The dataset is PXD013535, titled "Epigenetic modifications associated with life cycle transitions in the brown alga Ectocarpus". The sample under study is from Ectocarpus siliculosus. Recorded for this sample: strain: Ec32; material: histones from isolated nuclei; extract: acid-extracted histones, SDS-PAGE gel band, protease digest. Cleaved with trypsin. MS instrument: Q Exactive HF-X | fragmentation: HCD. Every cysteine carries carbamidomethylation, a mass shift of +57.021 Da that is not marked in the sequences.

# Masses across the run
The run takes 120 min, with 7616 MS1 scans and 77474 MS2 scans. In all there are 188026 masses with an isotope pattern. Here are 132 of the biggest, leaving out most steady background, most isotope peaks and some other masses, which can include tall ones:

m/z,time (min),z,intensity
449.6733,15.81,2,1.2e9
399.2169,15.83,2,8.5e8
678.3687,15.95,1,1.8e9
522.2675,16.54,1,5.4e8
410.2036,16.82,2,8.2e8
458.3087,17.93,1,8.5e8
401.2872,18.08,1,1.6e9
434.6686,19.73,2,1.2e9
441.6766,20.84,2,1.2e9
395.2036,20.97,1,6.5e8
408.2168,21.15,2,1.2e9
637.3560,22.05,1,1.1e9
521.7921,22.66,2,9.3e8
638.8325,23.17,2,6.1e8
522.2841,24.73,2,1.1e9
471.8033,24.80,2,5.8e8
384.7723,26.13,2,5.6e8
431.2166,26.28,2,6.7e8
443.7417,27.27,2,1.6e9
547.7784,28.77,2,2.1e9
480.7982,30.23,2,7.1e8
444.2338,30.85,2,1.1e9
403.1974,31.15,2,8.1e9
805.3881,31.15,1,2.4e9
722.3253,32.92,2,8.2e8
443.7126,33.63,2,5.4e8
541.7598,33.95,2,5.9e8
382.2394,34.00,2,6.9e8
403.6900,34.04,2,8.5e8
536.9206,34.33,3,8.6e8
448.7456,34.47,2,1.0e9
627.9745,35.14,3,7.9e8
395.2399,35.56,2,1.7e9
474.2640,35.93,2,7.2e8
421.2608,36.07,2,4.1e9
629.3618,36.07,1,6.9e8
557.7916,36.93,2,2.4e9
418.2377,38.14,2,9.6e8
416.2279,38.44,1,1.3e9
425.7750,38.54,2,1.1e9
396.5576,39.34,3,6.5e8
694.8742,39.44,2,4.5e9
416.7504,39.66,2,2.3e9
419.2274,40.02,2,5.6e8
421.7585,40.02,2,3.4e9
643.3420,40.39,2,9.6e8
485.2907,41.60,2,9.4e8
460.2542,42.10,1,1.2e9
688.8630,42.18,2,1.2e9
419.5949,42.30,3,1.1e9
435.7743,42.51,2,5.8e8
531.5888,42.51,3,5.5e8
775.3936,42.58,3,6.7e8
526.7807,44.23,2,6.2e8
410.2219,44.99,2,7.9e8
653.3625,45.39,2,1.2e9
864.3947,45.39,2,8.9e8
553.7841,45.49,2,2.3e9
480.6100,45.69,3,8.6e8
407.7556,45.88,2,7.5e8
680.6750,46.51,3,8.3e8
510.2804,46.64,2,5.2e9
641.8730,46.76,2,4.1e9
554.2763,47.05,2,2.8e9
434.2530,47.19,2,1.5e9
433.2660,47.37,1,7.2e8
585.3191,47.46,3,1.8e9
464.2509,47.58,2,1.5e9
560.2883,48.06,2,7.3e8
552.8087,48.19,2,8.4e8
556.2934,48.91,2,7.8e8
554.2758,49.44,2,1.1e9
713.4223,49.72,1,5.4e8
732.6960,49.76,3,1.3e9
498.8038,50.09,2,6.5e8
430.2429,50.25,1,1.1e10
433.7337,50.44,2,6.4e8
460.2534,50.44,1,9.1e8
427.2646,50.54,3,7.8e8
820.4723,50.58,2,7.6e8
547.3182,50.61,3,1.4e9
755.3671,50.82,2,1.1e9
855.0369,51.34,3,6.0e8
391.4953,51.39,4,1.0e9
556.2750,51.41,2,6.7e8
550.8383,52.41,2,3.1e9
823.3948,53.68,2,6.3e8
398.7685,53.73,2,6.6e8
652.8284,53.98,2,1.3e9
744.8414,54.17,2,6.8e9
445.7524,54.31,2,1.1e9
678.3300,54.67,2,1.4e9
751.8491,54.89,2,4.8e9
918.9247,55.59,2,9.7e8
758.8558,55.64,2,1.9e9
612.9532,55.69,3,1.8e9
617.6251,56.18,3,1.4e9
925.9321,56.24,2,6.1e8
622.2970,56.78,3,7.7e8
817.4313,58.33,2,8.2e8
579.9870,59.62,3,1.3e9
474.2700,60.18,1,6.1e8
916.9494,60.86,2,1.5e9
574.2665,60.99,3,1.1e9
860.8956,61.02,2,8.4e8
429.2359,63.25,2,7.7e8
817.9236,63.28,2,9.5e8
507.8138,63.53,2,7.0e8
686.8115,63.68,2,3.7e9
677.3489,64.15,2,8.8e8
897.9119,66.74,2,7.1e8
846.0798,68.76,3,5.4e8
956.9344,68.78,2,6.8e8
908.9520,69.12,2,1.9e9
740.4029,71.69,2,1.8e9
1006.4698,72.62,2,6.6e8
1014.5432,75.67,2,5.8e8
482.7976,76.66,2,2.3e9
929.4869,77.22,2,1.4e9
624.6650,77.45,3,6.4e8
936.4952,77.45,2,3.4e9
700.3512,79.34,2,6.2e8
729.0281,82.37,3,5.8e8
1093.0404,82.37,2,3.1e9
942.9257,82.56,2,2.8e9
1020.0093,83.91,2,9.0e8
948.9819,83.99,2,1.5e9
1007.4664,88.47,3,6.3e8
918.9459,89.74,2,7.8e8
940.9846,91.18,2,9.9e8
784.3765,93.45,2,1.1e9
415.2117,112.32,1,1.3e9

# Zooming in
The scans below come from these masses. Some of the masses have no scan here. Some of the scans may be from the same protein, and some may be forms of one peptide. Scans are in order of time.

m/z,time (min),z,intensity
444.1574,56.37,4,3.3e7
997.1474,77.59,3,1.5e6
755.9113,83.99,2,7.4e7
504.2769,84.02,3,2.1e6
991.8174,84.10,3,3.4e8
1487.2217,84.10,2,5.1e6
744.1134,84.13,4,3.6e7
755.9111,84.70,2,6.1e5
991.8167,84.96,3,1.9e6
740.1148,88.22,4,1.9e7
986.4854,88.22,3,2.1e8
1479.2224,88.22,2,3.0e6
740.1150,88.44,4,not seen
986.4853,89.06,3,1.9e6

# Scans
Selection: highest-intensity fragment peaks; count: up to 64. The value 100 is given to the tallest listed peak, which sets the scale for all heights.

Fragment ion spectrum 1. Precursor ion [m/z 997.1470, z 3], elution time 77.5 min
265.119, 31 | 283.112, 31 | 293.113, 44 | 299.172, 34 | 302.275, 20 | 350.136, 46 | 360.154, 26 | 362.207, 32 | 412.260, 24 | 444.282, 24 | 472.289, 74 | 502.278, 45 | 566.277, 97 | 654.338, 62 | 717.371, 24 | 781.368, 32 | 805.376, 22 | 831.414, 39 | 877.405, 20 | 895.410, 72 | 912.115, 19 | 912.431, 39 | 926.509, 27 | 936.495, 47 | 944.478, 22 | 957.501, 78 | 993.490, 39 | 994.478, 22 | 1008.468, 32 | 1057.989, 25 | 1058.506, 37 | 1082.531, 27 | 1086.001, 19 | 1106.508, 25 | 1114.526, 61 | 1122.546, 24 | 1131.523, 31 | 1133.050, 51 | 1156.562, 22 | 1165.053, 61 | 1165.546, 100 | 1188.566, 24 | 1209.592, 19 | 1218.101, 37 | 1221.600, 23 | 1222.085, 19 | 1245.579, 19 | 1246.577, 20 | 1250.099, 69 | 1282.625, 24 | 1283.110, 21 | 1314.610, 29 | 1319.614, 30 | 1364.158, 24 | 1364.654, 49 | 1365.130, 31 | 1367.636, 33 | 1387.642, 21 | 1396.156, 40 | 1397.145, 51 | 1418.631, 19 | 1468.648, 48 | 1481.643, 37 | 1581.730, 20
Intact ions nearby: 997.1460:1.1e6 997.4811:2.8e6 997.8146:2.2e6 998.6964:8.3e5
Suggested sequence: none found

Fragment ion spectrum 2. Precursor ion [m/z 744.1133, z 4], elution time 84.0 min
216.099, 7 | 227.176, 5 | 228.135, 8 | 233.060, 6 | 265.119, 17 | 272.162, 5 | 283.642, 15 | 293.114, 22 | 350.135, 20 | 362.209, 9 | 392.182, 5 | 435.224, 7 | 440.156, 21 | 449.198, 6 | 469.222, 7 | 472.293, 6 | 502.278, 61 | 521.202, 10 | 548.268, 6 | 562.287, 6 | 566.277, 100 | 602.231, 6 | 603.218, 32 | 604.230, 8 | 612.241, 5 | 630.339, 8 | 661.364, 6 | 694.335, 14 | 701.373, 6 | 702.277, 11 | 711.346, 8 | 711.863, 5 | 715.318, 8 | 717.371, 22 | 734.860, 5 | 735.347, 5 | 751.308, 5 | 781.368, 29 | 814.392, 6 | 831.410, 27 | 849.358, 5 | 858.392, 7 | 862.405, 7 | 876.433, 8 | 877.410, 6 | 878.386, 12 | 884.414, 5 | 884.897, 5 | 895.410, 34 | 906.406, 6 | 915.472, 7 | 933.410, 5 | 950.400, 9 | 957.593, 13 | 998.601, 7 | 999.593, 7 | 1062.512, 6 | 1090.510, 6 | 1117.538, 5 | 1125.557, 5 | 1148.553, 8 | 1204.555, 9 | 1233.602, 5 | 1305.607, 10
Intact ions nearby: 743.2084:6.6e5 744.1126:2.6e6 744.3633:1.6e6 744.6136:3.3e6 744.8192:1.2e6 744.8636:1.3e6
Suggested sequence: VVYEGLTGGLDFLKDDENINSQPFM(+15.99)R (good)
Fragment assignments: 566.277 [y4]; 502.278 [y4-64]; 895.410 [y7]; 781.368 [y6]; 831.410 [y7-64]; 717.371 [y6-64]; 350.135 [YEG internal]; 283.642 [y4^2]; 694.335 [y5]; 878.386 [y7-17]; 362.209 [b3]; 228.135 [GGL internal]; 630.339 [y5-64]; 216.099 [TGG internal]; 469.222 [y3]; 548.268 [b5]; 272.162 [GLT internal]; 392.182 [VYE internal]

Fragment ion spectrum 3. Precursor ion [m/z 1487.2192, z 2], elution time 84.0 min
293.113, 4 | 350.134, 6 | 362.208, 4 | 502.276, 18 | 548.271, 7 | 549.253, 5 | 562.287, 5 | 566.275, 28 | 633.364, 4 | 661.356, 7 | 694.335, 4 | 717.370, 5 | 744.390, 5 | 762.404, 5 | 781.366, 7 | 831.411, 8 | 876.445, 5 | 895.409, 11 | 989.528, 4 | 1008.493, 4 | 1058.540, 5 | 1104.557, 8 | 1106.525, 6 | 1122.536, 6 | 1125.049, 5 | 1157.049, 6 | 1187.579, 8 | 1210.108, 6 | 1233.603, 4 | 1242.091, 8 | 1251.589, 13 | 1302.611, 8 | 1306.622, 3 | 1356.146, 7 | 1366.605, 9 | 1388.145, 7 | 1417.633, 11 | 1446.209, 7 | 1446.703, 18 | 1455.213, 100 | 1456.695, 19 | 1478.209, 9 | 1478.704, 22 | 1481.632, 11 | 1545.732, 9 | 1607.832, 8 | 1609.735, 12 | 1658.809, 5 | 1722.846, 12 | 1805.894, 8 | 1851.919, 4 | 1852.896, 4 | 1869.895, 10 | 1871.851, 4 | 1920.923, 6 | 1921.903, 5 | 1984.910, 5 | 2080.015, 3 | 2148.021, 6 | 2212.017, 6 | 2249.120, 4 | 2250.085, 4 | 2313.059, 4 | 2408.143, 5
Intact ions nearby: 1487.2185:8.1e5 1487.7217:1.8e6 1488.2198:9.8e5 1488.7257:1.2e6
The same neutral mass as scan 2, at another charge and at about the same time. Recurring here: scan 2's b3, b5, y4, y5, y6 and y7.
Suggested sequence: VVYEGLTGGLDFLKDDENINSQPFM(+15.99)R (firm)
Fragment assignments: 1455.213 [prec-64^2]; 566.275 [y4]; 1478.704 [prec-17^2]; 502.276 [y4-64]; 1251.589 [y10]; 1722.846 [b16]; 1609.735 [y13]; 895.409 [y7]; 1481.632 [y12]; 1417.633 [y12-64]; 1869.895 [y15]; 1366.605 [y11]; 1545.732 [y13-64]; 1478.209 [prec-18^2]; 831.411 [y7-64]; 1187.579 [y10-64]; 1242.091 [y22^2]; 1607.832 [b15]; 1104.557 [b11]; 1302.611 [y11-64]; 1356.146 [y24-64^2]; 1388.145 [y24^2]; 661.356 [b6]; 548.271 [b5]; 781.366 [y6]; 2212.017 [y19]; 350.134 [YEG internal]; 1122.536 [y9]; 1157.049 [y20^2]; 1106.525 [y19^2]; 717.370 [y6-64]; 876.445 [b9]; 1984.910 [y16]; 762.404 [b7]; 1058.540 [y9-64]; 744.390 [b7-18]; 1658.809 [y14-64]; 1125.049 [y20-64^2]; 2408.143 [b22]; 549.253 [y4-17]; 694.335 [y5]; 989.528 [b10]; 2313.059 [y20]; 633.364 [a6]; 293.113 [YE internal]; 1008.493 [y8]; 1851.919 [b17]; 362.208 [b3]; 1233.603 [b12-18]; 1306.622 [y23^2]

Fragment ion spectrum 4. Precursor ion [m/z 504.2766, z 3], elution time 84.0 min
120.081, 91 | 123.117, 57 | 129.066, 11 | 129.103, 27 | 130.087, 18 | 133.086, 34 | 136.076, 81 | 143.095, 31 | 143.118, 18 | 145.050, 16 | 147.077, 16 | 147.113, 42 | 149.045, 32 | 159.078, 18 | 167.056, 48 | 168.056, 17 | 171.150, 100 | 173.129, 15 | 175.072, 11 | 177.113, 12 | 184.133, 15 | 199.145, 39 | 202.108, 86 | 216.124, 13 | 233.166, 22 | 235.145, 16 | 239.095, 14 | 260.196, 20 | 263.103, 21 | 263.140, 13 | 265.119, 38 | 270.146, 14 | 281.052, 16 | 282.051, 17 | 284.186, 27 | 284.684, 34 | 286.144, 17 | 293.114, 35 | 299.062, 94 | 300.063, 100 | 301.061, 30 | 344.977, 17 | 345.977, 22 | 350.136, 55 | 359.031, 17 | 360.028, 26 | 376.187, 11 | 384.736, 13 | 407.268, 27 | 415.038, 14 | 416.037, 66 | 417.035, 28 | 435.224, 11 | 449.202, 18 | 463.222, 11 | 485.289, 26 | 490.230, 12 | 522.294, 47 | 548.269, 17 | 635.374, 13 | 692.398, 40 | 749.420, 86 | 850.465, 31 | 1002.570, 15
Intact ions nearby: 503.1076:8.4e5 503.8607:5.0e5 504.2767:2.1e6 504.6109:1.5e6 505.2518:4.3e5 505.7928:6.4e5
Against scan 3, the neutral mass is about 1462.62 Da lighter. The peaks in common include scan 3's b5. Moved by the same mass: that scan's y15 to 407.268 (y3 here), y16 to 522.294 (y4 here).
Suggested sequence: VVYEGLTGGLDFLK (firm)
Fragment assignments: 171.150 [a2]; 120.081 [imm. F]; 749.420 [y7]; 136.076 [imm. Y]; 350.136 [YEG internal]; 522.294 [y4]; 147.113 [y1]; 692.398 [y6]; 199.145 [b2]; 850.465 [y8]; 407.268 [y3]; 129.103 [y1-18]; 260.196 [y2]; 130.087 [y1-17]; 449.202 [VYEG internal]; 548.269 [b5]; 1002.570 [y10-18]; 635.374 [y5]; 376.187 [LDF internal]; 463.222 [YEGL internal]

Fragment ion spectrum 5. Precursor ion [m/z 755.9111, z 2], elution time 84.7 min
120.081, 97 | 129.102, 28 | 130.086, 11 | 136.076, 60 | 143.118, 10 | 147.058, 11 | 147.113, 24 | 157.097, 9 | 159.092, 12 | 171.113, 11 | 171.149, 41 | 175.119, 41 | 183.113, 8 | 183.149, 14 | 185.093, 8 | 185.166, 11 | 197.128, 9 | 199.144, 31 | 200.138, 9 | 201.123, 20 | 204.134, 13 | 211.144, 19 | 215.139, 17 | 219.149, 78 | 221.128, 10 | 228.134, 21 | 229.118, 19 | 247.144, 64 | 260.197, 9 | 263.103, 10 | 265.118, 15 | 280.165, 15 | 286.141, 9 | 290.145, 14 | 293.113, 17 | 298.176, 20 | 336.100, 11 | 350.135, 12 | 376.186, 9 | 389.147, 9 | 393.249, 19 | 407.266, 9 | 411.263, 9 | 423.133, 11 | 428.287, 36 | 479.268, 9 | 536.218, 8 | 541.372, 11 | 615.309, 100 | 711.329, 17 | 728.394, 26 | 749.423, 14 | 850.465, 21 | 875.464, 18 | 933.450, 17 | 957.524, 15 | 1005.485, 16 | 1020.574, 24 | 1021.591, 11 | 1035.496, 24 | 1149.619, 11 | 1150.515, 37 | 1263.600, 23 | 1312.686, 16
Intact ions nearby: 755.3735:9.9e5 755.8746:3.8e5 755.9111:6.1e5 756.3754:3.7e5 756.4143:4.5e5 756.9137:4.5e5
The same neutral mass as scan 4, in a different charge state. The peaks in common include scan 4's b2, y1, y2, y3, y7 and y8.
Suggested sequence: VVYEGLTGGLDFLK (firm)
Fragment assignments: 120.081 [imm. F]; 136.076 [imm. Y]; 171.149 [a2]; 199.144 [b2]; 129.102 [y1-18]; 1020.574 [y10]; 147.113 [y1]; 850.465 [y8]; 228.134 [GGL internal]; 1312.686 [y12]; 749.423 [y7]; 350.135 [YEG internal]; 130.086 [y1-17]; 1149.619 [y11]; 376.186 [LDF internal]; 286.141 [GLD internal]; 407.266 [y3]; 260.197 [y2]

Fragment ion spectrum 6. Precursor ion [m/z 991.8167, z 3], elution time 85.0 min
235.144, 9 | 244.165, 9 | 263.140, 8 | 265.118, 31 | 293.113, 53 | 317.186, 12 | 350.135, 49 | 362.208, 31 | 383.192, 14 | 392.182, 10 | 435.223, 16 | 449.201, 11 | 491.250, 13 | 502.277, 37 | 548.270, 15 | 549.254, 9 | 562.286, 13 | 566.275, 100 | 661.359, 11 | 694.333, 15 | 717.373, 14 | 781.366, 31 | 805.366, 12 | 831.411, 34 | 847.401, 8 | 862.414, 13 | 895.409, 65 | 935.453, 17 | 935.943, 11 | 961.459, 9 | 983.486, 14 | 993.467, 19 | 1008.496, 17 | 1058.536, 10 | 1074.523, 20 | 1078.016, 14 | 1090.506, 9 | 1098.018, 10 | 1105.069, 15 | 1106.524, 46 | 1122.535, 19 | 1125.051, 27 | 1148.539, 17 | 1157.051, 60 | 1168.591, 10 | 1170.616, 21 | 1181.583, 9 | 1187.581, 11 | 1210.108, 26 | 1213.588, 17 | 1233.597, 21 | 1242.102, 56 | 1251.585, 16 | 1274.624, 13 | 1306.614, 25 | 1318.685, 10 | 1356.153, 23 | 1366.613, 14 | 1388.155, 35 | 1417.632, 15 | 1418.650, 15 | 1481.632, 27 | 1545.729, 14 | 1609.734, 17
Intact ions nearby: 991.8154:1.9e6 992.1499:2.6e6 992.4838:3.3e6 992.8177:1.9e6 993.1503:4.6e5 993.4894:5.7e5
The same neutral mass as scan 2, at another charge. Shared peaks include scan 2's b3, b5, y4, y5, y6 and y7.
Suggested sequence: VVYEGLTGGLDFLKDDENINSQPFM(+15.99)R (firm)
Fragment assignments: 566.275 [y4]; 895.409 [y7]; 1157.051 [y20^2]; 1242.102 [y22^2]; 293.113 [YE internal]; 350.135 [YEG internal]; 1106.524 [y19^2]; 502.277 [y4-64]; 1388.155 [y24^2]; 831.411 [y7-64]; 362.208 [b3]; 781.366 [y6]; 265.118 [YE-28 internal]; 1481.632 [y12]; 1125.051 [y20-64^2]; 1210.108 [y22-64^2]; 1306.614 [y23^2]; 1356.153 [y24-64^2]; 1233.597 [b12-18]; 1074.523 [y19-64^2]; 1122.535 [y9]; 935.453 [y15^2]; 1213.588 [y21^2]; 1008.496 [y8]; 1609.734 [y13]; 1148.539 [y20-17^2]; 1251.585 [y10]; 694.333 [y5]; 548.270 [b5]; 1417.632 [y12-64]; 717.373 [y6-64]; 1366.613 [y11]; 983.486 [b18^2]; 1078.016 [y18^2]; 1545.729 [y13-64]; 491.250 [b4]; 1274.624 [y23-64^2]; 805.366 [y13^2]; 449.201 [VYEG internal]; 661.359 [b6]; 1187.581 [y10-64]; 392.182 [VYE internal]; 1098.018 [y19-17^2]; 1058.536 [y9-64]; 549.254 [y4-17]; 1181.583 [y21-64^2]; 235.144 [VY-28 internal]; 263.140 [VY internal]

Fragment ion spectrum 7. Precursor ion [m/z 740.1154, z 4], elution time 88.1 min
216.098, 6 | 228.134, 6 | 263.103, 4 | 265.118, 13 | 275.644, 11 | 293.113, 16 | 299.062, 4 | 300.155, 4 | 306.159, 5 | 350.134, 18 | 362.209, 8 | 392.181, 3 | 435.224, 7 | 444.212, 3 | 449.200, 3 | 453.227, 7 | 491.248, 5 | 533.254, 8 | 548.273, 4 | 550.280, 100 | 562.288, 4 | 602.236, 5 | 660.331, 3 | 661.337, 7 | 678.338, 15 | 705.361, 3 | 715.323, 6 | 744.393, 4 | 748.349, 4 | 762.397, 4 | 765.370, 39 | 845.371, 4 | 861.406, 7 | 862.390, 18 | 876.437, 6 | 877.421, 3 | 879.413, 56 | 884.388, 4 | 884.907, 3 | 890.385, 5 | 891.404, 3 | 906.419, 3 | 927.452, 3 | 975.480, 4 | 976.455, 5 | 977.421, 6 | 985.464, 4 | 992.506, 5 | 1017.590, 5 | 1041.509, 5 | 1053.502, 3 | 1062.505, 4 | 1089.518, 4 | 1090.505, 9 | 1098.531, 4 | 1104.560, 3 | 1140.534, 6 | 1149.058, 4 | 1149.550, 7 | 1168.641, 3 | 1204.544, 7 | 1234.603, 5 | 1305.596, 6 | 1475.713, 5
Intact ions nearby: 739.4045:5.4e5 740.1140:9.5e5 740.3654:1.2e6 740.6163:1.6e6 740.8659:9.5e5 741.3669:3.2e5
Against scan 3, the neutral mass is about 15.99 Da lighter. The peaks in common include scan 3's b3, b5, b7, b9 and b11. Shifted by that mass: scan 3's y4 to 550.280, y5 to 678.338, y6 to 765.370, y7 to 879.413, y8 to 992.506.
Suggested sequence: VVYEGLTGGLDFLKDDENINSQPFMR (firm)
Fragment assignments: 550.280 [y4]; 879.413 [y7]; 765.370 [y6]; 862.390 [y7-17]; 350.134 [YEG internal]; 293.113 [YE internal]; 678.338 [y5]; 265.118 [YE-28 internal]; 275.644 [y4^2]; 362.209 [b3]; 533.254 [y4-17]; 1149.550 [y20^2 M+1]; 861.406 [y7-18]; 453.227 [y3]; 216.098 [SQ internal]; 1140.534 [b21^2]; 228.134 [NI internal]; 876.437 [b9]; 1041.509 [y17^2]; 306.159 [y2]; 491.248 [b4]; 976.455 [y16-17^2]; 992.506 [y8]; 1149.058 [y20^2]; 1089.518 [y9-17]; 300.155 [EGL internal]; 263.103 [DF internal]; 548.273 [b5]; 748.349 [y6-17]; 1098.531 [y19^2]; 975.480 [y8-17]; 762.397 [b7]; 744.393 [b7-18]; 449.200 [VYEG internal]; 927.452 [y15^2]; 1104.560 [b11]; 392.181 [VYE internal]

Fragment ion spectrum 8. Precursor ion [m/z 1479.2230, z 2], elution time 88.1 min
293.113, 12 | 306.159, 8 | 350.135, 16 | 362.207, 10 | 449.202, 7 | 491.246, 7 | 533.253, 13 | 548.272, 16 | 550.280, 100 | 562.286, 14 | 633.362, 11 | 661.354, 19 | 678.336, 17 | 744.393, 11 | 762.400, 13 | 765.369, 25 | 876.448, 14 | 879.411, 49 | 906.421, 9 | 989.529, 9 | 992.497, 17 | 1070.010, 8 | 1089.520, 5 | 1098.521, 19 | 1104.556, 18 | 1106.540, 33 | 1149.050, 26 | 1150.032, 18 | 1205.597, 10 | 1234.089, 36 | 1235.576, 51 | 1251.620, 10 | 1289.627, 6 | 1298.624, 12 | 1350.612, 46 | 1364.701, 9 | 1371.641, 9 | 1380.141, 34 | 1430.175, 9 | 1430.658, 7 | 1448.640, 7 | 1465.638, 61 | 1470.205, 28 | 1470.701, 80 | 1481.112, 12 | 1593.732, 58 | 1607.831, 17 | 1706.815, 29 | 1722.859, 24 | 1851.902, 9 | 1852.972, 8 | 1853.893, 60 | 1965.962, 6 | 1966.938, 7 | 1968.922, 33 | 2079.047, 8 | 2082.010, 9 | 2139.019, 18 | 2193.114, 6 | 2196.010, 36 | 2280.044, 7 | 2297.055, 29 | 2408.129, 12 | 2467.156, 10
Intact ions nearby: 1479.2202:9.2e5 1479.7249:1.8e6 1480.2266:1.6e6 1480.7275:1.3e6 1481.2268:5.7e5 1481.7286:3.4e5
The same neutral mass as scan 7, at another charge and at about the same time. Recurring here: scan 7's y2, y4, y5, y6, y7, y8, y19^2 and y20^2.
Suggested sequence: VVYEGLTGGLDFLKDDENINSQPFMR (firm)
Fragment assignments: 550.280 [y4]; 1470.701 [prec-17^2]; 1465.638 [y12]; 1853.893 [y15]; 1593.732 [y13]; 1235.576 [y10]; 879.411 [y7]; 1350.612 [y11]; 1234.089 [y22^2]; 2196.010 [y19]; 1380.141 [y24^2]; 1968.922 [y16]; 1106.540 [y9]; 1706.815 [y14]; 2297.055 [y20]; 1470.205 [prec-18^2]; 1149.050 [y20^2]; 765.369 [y6]; 1722.859 [b16]; 661.354 [b6]; 1098.521 [y19^2]; 2139.019 [y18]; 1104.556 [b11]; 1607.831 [b15]; 992.497 [y8]; 678.336 [y5]; 350.135 [YEG internal]; 548.272 [b5]; 876.448 [b9]; 533.253 [y4-17]; 762.400 [b7]; 1298.624 [y23^2]; 2408.129 [b22]; 293.113 [YE internal]; 744.393 [b7-18]; 633.362 [a6]; 362.207 [b3]; 1205.597 [y21^2]; 1251.620 [b12]; 2467.156 [y22]; 1851.902 [b17]; 2082.010 [y17]; 989.529 [b10]; 1371.641 [y24-17^2]; 1364.701 [b13]; 306.159 [y2]; 1070.010 [y18^2]; 2079.047 [b19]; 2280.044 [y20-17]; 491.246 [b4]; 449.202 [VYEG internal]; 1289.627 [y23-18^2]; 1965.962 [b18]; 1089.520 [y9-17]

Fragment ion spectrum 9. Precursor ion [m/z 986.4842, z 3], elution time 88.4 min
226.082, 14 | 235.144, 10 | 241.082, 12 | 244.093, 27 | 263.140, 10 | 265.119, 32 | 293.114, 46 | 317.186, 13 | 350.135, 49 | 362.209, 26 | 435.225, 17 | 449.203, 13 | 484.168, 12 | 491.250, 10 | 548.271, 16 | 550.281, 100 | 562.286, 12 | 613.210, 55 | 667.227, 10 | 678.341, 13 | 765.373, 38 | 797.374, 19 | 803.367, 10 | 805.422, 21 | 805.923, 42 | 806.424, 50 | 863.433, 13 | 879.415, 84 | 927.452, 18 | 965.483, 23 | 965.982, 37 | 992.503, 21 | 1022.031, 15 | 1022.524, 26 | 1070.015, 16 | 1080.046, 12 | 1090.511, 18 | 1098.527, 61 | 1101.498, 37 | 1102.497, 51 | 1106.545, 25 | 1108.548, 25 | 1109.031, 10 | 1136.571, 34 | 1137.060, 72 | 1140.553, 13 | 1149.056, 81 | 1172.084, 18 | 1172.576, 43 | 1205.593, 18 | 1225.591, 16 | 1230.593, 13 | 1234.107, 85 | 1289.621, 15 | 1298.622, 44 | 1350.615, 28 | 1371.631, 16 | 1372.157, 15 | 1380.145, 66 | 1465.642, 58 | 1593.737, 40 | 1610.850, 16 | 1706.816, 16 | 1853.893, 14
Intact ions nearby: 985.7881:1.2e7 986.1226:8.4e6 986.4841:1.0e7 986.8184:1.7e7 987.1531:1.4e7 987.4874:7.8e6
Same neutral mass as scan 8, in a different charge state and at about the same time. Recurring here: scan 8's y15, y18^2, y19^2, y20^2, y21^2, y22^2, y23^2 and y24^2.
Suggested sequence: VVYEGLTGGLDFLKDDENINSQPFMR (firm)
Fragment assignments: 550.281 [y4]; 1234.107 [y22^2]; 879.415 [y7]; 1149.056 [y20^2]; 1380.145 [y24^2]; 1098.527 [y19^2]; 1465.642 [y12]; 350.135 [YEG internal]; 293.114 [YE internal]; 1298.622 [y23^2]; 1593.737 [y13]; 765.373 [y6]; 265.119 [YE-28 internal]; 1350.615 [y11]; 244.093 [EN internal]; 362.209 [b3]; 1106.545 [y9]; 992.503 [y8]; 797.374 [y13^2]; 927.452 [y15^2]; 1205.593 [y21^2]; 1706.816 [y14]; 1371.631 [y24-17^2]; 1070.015 [y18^2]; 1225.591 [y22-17^2]; 548.271 [b5]; 1289.621 [y23-18^2]; 1853.893 [y15]; 226.082 [EN-18 internal]; 678.341 [y5]; 449.203 [VYEG internal]; 1140.553 [b21^2]; 491.250 [b4]; 263.140 [VY internal]; 235.144 [VY-28 internal]

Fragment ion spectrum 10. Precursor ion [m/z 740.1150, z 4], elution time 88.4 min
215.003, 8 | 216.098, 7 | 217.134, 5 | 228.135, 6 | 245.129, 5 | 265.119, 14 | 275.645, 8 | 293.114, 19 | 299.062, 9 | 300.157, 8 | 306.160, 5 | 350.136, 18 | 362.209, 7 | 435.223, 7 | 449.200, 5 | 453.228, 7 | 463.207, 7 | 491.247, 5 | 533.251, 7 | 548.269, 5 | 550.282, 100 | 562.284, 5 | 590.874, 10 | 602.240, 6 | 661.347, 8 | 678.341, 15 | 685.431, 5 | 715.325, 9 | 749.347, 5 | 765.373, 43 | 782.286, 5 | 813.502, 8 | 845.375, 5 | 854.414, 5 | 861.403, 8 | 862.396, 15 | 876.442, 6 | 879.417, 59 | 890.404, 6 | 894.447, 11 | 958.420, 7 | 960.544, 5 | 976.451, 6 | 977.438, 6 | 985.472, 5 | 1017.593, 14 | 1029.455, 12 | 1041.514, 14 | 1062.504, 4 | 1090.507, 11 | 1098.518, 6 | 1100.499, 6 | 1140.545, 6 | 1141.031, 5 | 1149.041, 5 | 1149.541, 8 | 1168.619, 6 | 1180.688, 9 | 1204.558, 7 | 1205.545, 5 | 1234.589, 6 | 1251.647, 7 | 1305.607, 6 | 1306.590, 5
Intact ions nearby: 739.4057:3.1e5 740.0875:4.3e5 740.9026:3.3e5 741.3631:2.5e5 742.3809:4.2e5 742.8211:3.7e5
Same neutral mass as scan 9, in a different charge state and at about the same time. The peaks in common include scan 9's b5, b21^2, y4, y5, y6, y7, y19^2 and y20^2.
Suggested sequence: VVYEGLTGGLDFLKDDENINSQPFMR (firm)
Fragment assignments: 550.282 [y4]; 879.417 [y7]; 765.373 [y6]; 293.114 [YE internal]; 350.136 [YEG internal]; 862.396 [y7-17]; 678.341 [y5]; 265.119 [YE-28 internal]; 1041.514 [y17^2]; 275.645 [y4^2]; 661.347 [b6]; 861.403 [y7-18]; 300.157 [EGL internal]; 1149.541 [y20^2 M+1]; 453.228 [y3]; 216.098 [SQ internal]; 362.209 [b3]; 533.251 [y4-17]; 1251.647 [b12]; 876.442 [b9]; 1140.545 [b21^2]; 228.135 [NI internal]; 1098.518 [y19^2]; 976.451 [y16-17^2]; 306.160 [y2]; 217.134 [PF-28 internal]; 491.247 [b4]; 1149.041 [y20^2]; 548.269 [b5]; 449.200 [VYEG internal]; 245.129 [PF internal]

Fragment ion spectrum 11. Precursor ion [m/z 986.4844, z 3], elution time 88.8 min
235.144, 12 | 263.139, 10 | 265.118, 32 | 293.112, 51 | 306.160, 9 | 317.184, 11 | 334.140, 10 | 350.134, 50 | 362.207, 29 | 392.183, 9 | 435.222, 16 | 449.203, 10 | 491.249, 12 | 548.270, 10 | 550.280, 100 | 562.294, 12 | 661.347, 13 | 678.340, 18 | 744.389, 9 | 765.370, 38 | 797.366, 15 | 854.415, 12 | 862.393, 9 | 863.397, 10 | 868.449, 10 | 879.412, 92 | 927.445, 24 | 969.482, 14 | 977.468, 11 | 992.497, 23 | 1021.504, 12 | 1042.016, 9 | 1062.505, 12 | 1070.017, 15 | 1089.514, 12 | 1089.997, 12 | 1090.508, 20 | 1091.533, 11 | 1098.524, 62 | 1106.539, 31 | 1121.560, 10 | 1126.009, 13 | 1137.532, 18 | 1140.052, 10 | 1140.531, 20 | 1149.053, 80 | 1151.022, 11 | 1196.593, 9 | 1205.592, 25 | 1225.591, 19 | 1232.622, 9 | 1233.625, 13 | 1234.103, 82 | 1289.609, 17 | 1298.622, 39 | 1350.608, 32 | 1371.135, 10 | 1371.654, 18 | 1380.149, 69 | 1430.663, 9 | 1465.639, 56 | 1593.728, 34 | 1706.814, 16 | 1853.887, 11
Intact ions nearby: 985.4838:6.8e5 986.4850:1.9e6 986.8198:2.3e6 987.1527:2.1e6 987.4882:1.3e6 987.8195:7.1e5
The same neutral mass as scan 8, at another charge. Shared peaks include that scan's y15, y18^2, y19^2, y20^2, y21^2, y22^2, y23^2 and y24^2.
Suggested sequence: VVYEGLTGGLDFLKDDENINSQPFMR (firm)
Fragment assignments: 550.280 [y4]; 879.412 [y7]; 1234.103 [y22^2]; 1149.053 [y20^2]; 1380.149 [y24^2]; 1098.524 [y19^2]; 1465.639 [y12]; 293.112 [YE internal]; 350.134 [YEG internal]; 1298.622 [y23^2]; 765.370 [y6]; 1593.728 [y13]; 1350.608 [y11]; 265.118 [YE-28 internal]; 1106.539 [y9]; 362.207 [b3]; 1205.592 [y21^2]; 927.445 [y15^2]; 992.497 [y8]; 1140.531 [y20-17^2]; 1225.591 [y22-17^2]; 678.340 [y5]; 1289.609 [y23-18^2]; 1706.814 [y14]; 1070.017 [y18^2]; 797.366 [y13^2]; 1233.625 [b12-18]; 661.347 [b6]; 491.249 [b4]; 1089.514 [y9-17]; 1089.997 [y19-17^2]; 235.144 [VY-28 internal]; 1853.887 [y15]; 548.270 [b5]; 1371.135 [y24-18^2]; 263.139 [VY internal]; 1140.052 [y20-18^2]; 449.203 [VYEG internal]; 744.389 [b7-18]; 1196.593 [y21-18^2]; 862.393 [y7-17]; 306.160 [y2]; 392.183 [VYE internal]

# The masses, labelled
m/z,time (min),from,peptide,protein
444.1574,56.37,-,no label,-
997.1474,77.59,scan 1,no label,-
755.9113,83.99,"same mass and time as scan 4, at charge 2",VVYEGLTGGLDFLK,rbcL
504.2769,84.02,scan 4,VVYEGLTGGLDFLK,rbcL
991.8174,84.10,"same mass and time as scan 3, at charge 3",VVYEGLTGGLDFLKDDENINSQPFM(+15.99)R,rbcL
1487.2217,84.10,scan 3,VVYEGLTGGLDFLKDDENINSQPFM(+15.99)R,rbcL
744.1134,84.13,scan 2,VVYEGLTGGLDFLKDDENINSQPFM(+15.99)R,rbcL
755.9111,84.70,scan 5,VVYEGLTGGLDFLK,rbcL
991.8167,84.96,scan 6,VVYEGLTGGLDFLKDDENINSQPFM(+15.99)R,rbcL
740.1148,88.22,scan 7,VVYEGLTGGLDFLKDDENINSQPFMR,rbcL
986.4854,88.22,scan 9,VVYEGLTGGLDFLKDDENINSQPFMR,rbcL
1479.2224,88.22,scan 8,VVYEGLTGGLDFLKDDENINSQPFMR,rbcL
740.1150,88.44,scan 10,VVYEGLTGGLDFLKDDENINSQPFMR,rbcL
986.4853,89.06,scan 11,VVYEGLTGGLDFLKDDENINSQPFMR,rbcL

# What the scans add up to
- Scans 2, 3, 4, 5, 6, 7, 8, 9, 10 and 11: 2 peptides of Ribulose bisphosphate carboxylase large chain (rbcL, D1J7D6). These scans cover residues 192-217 of its 488 residues.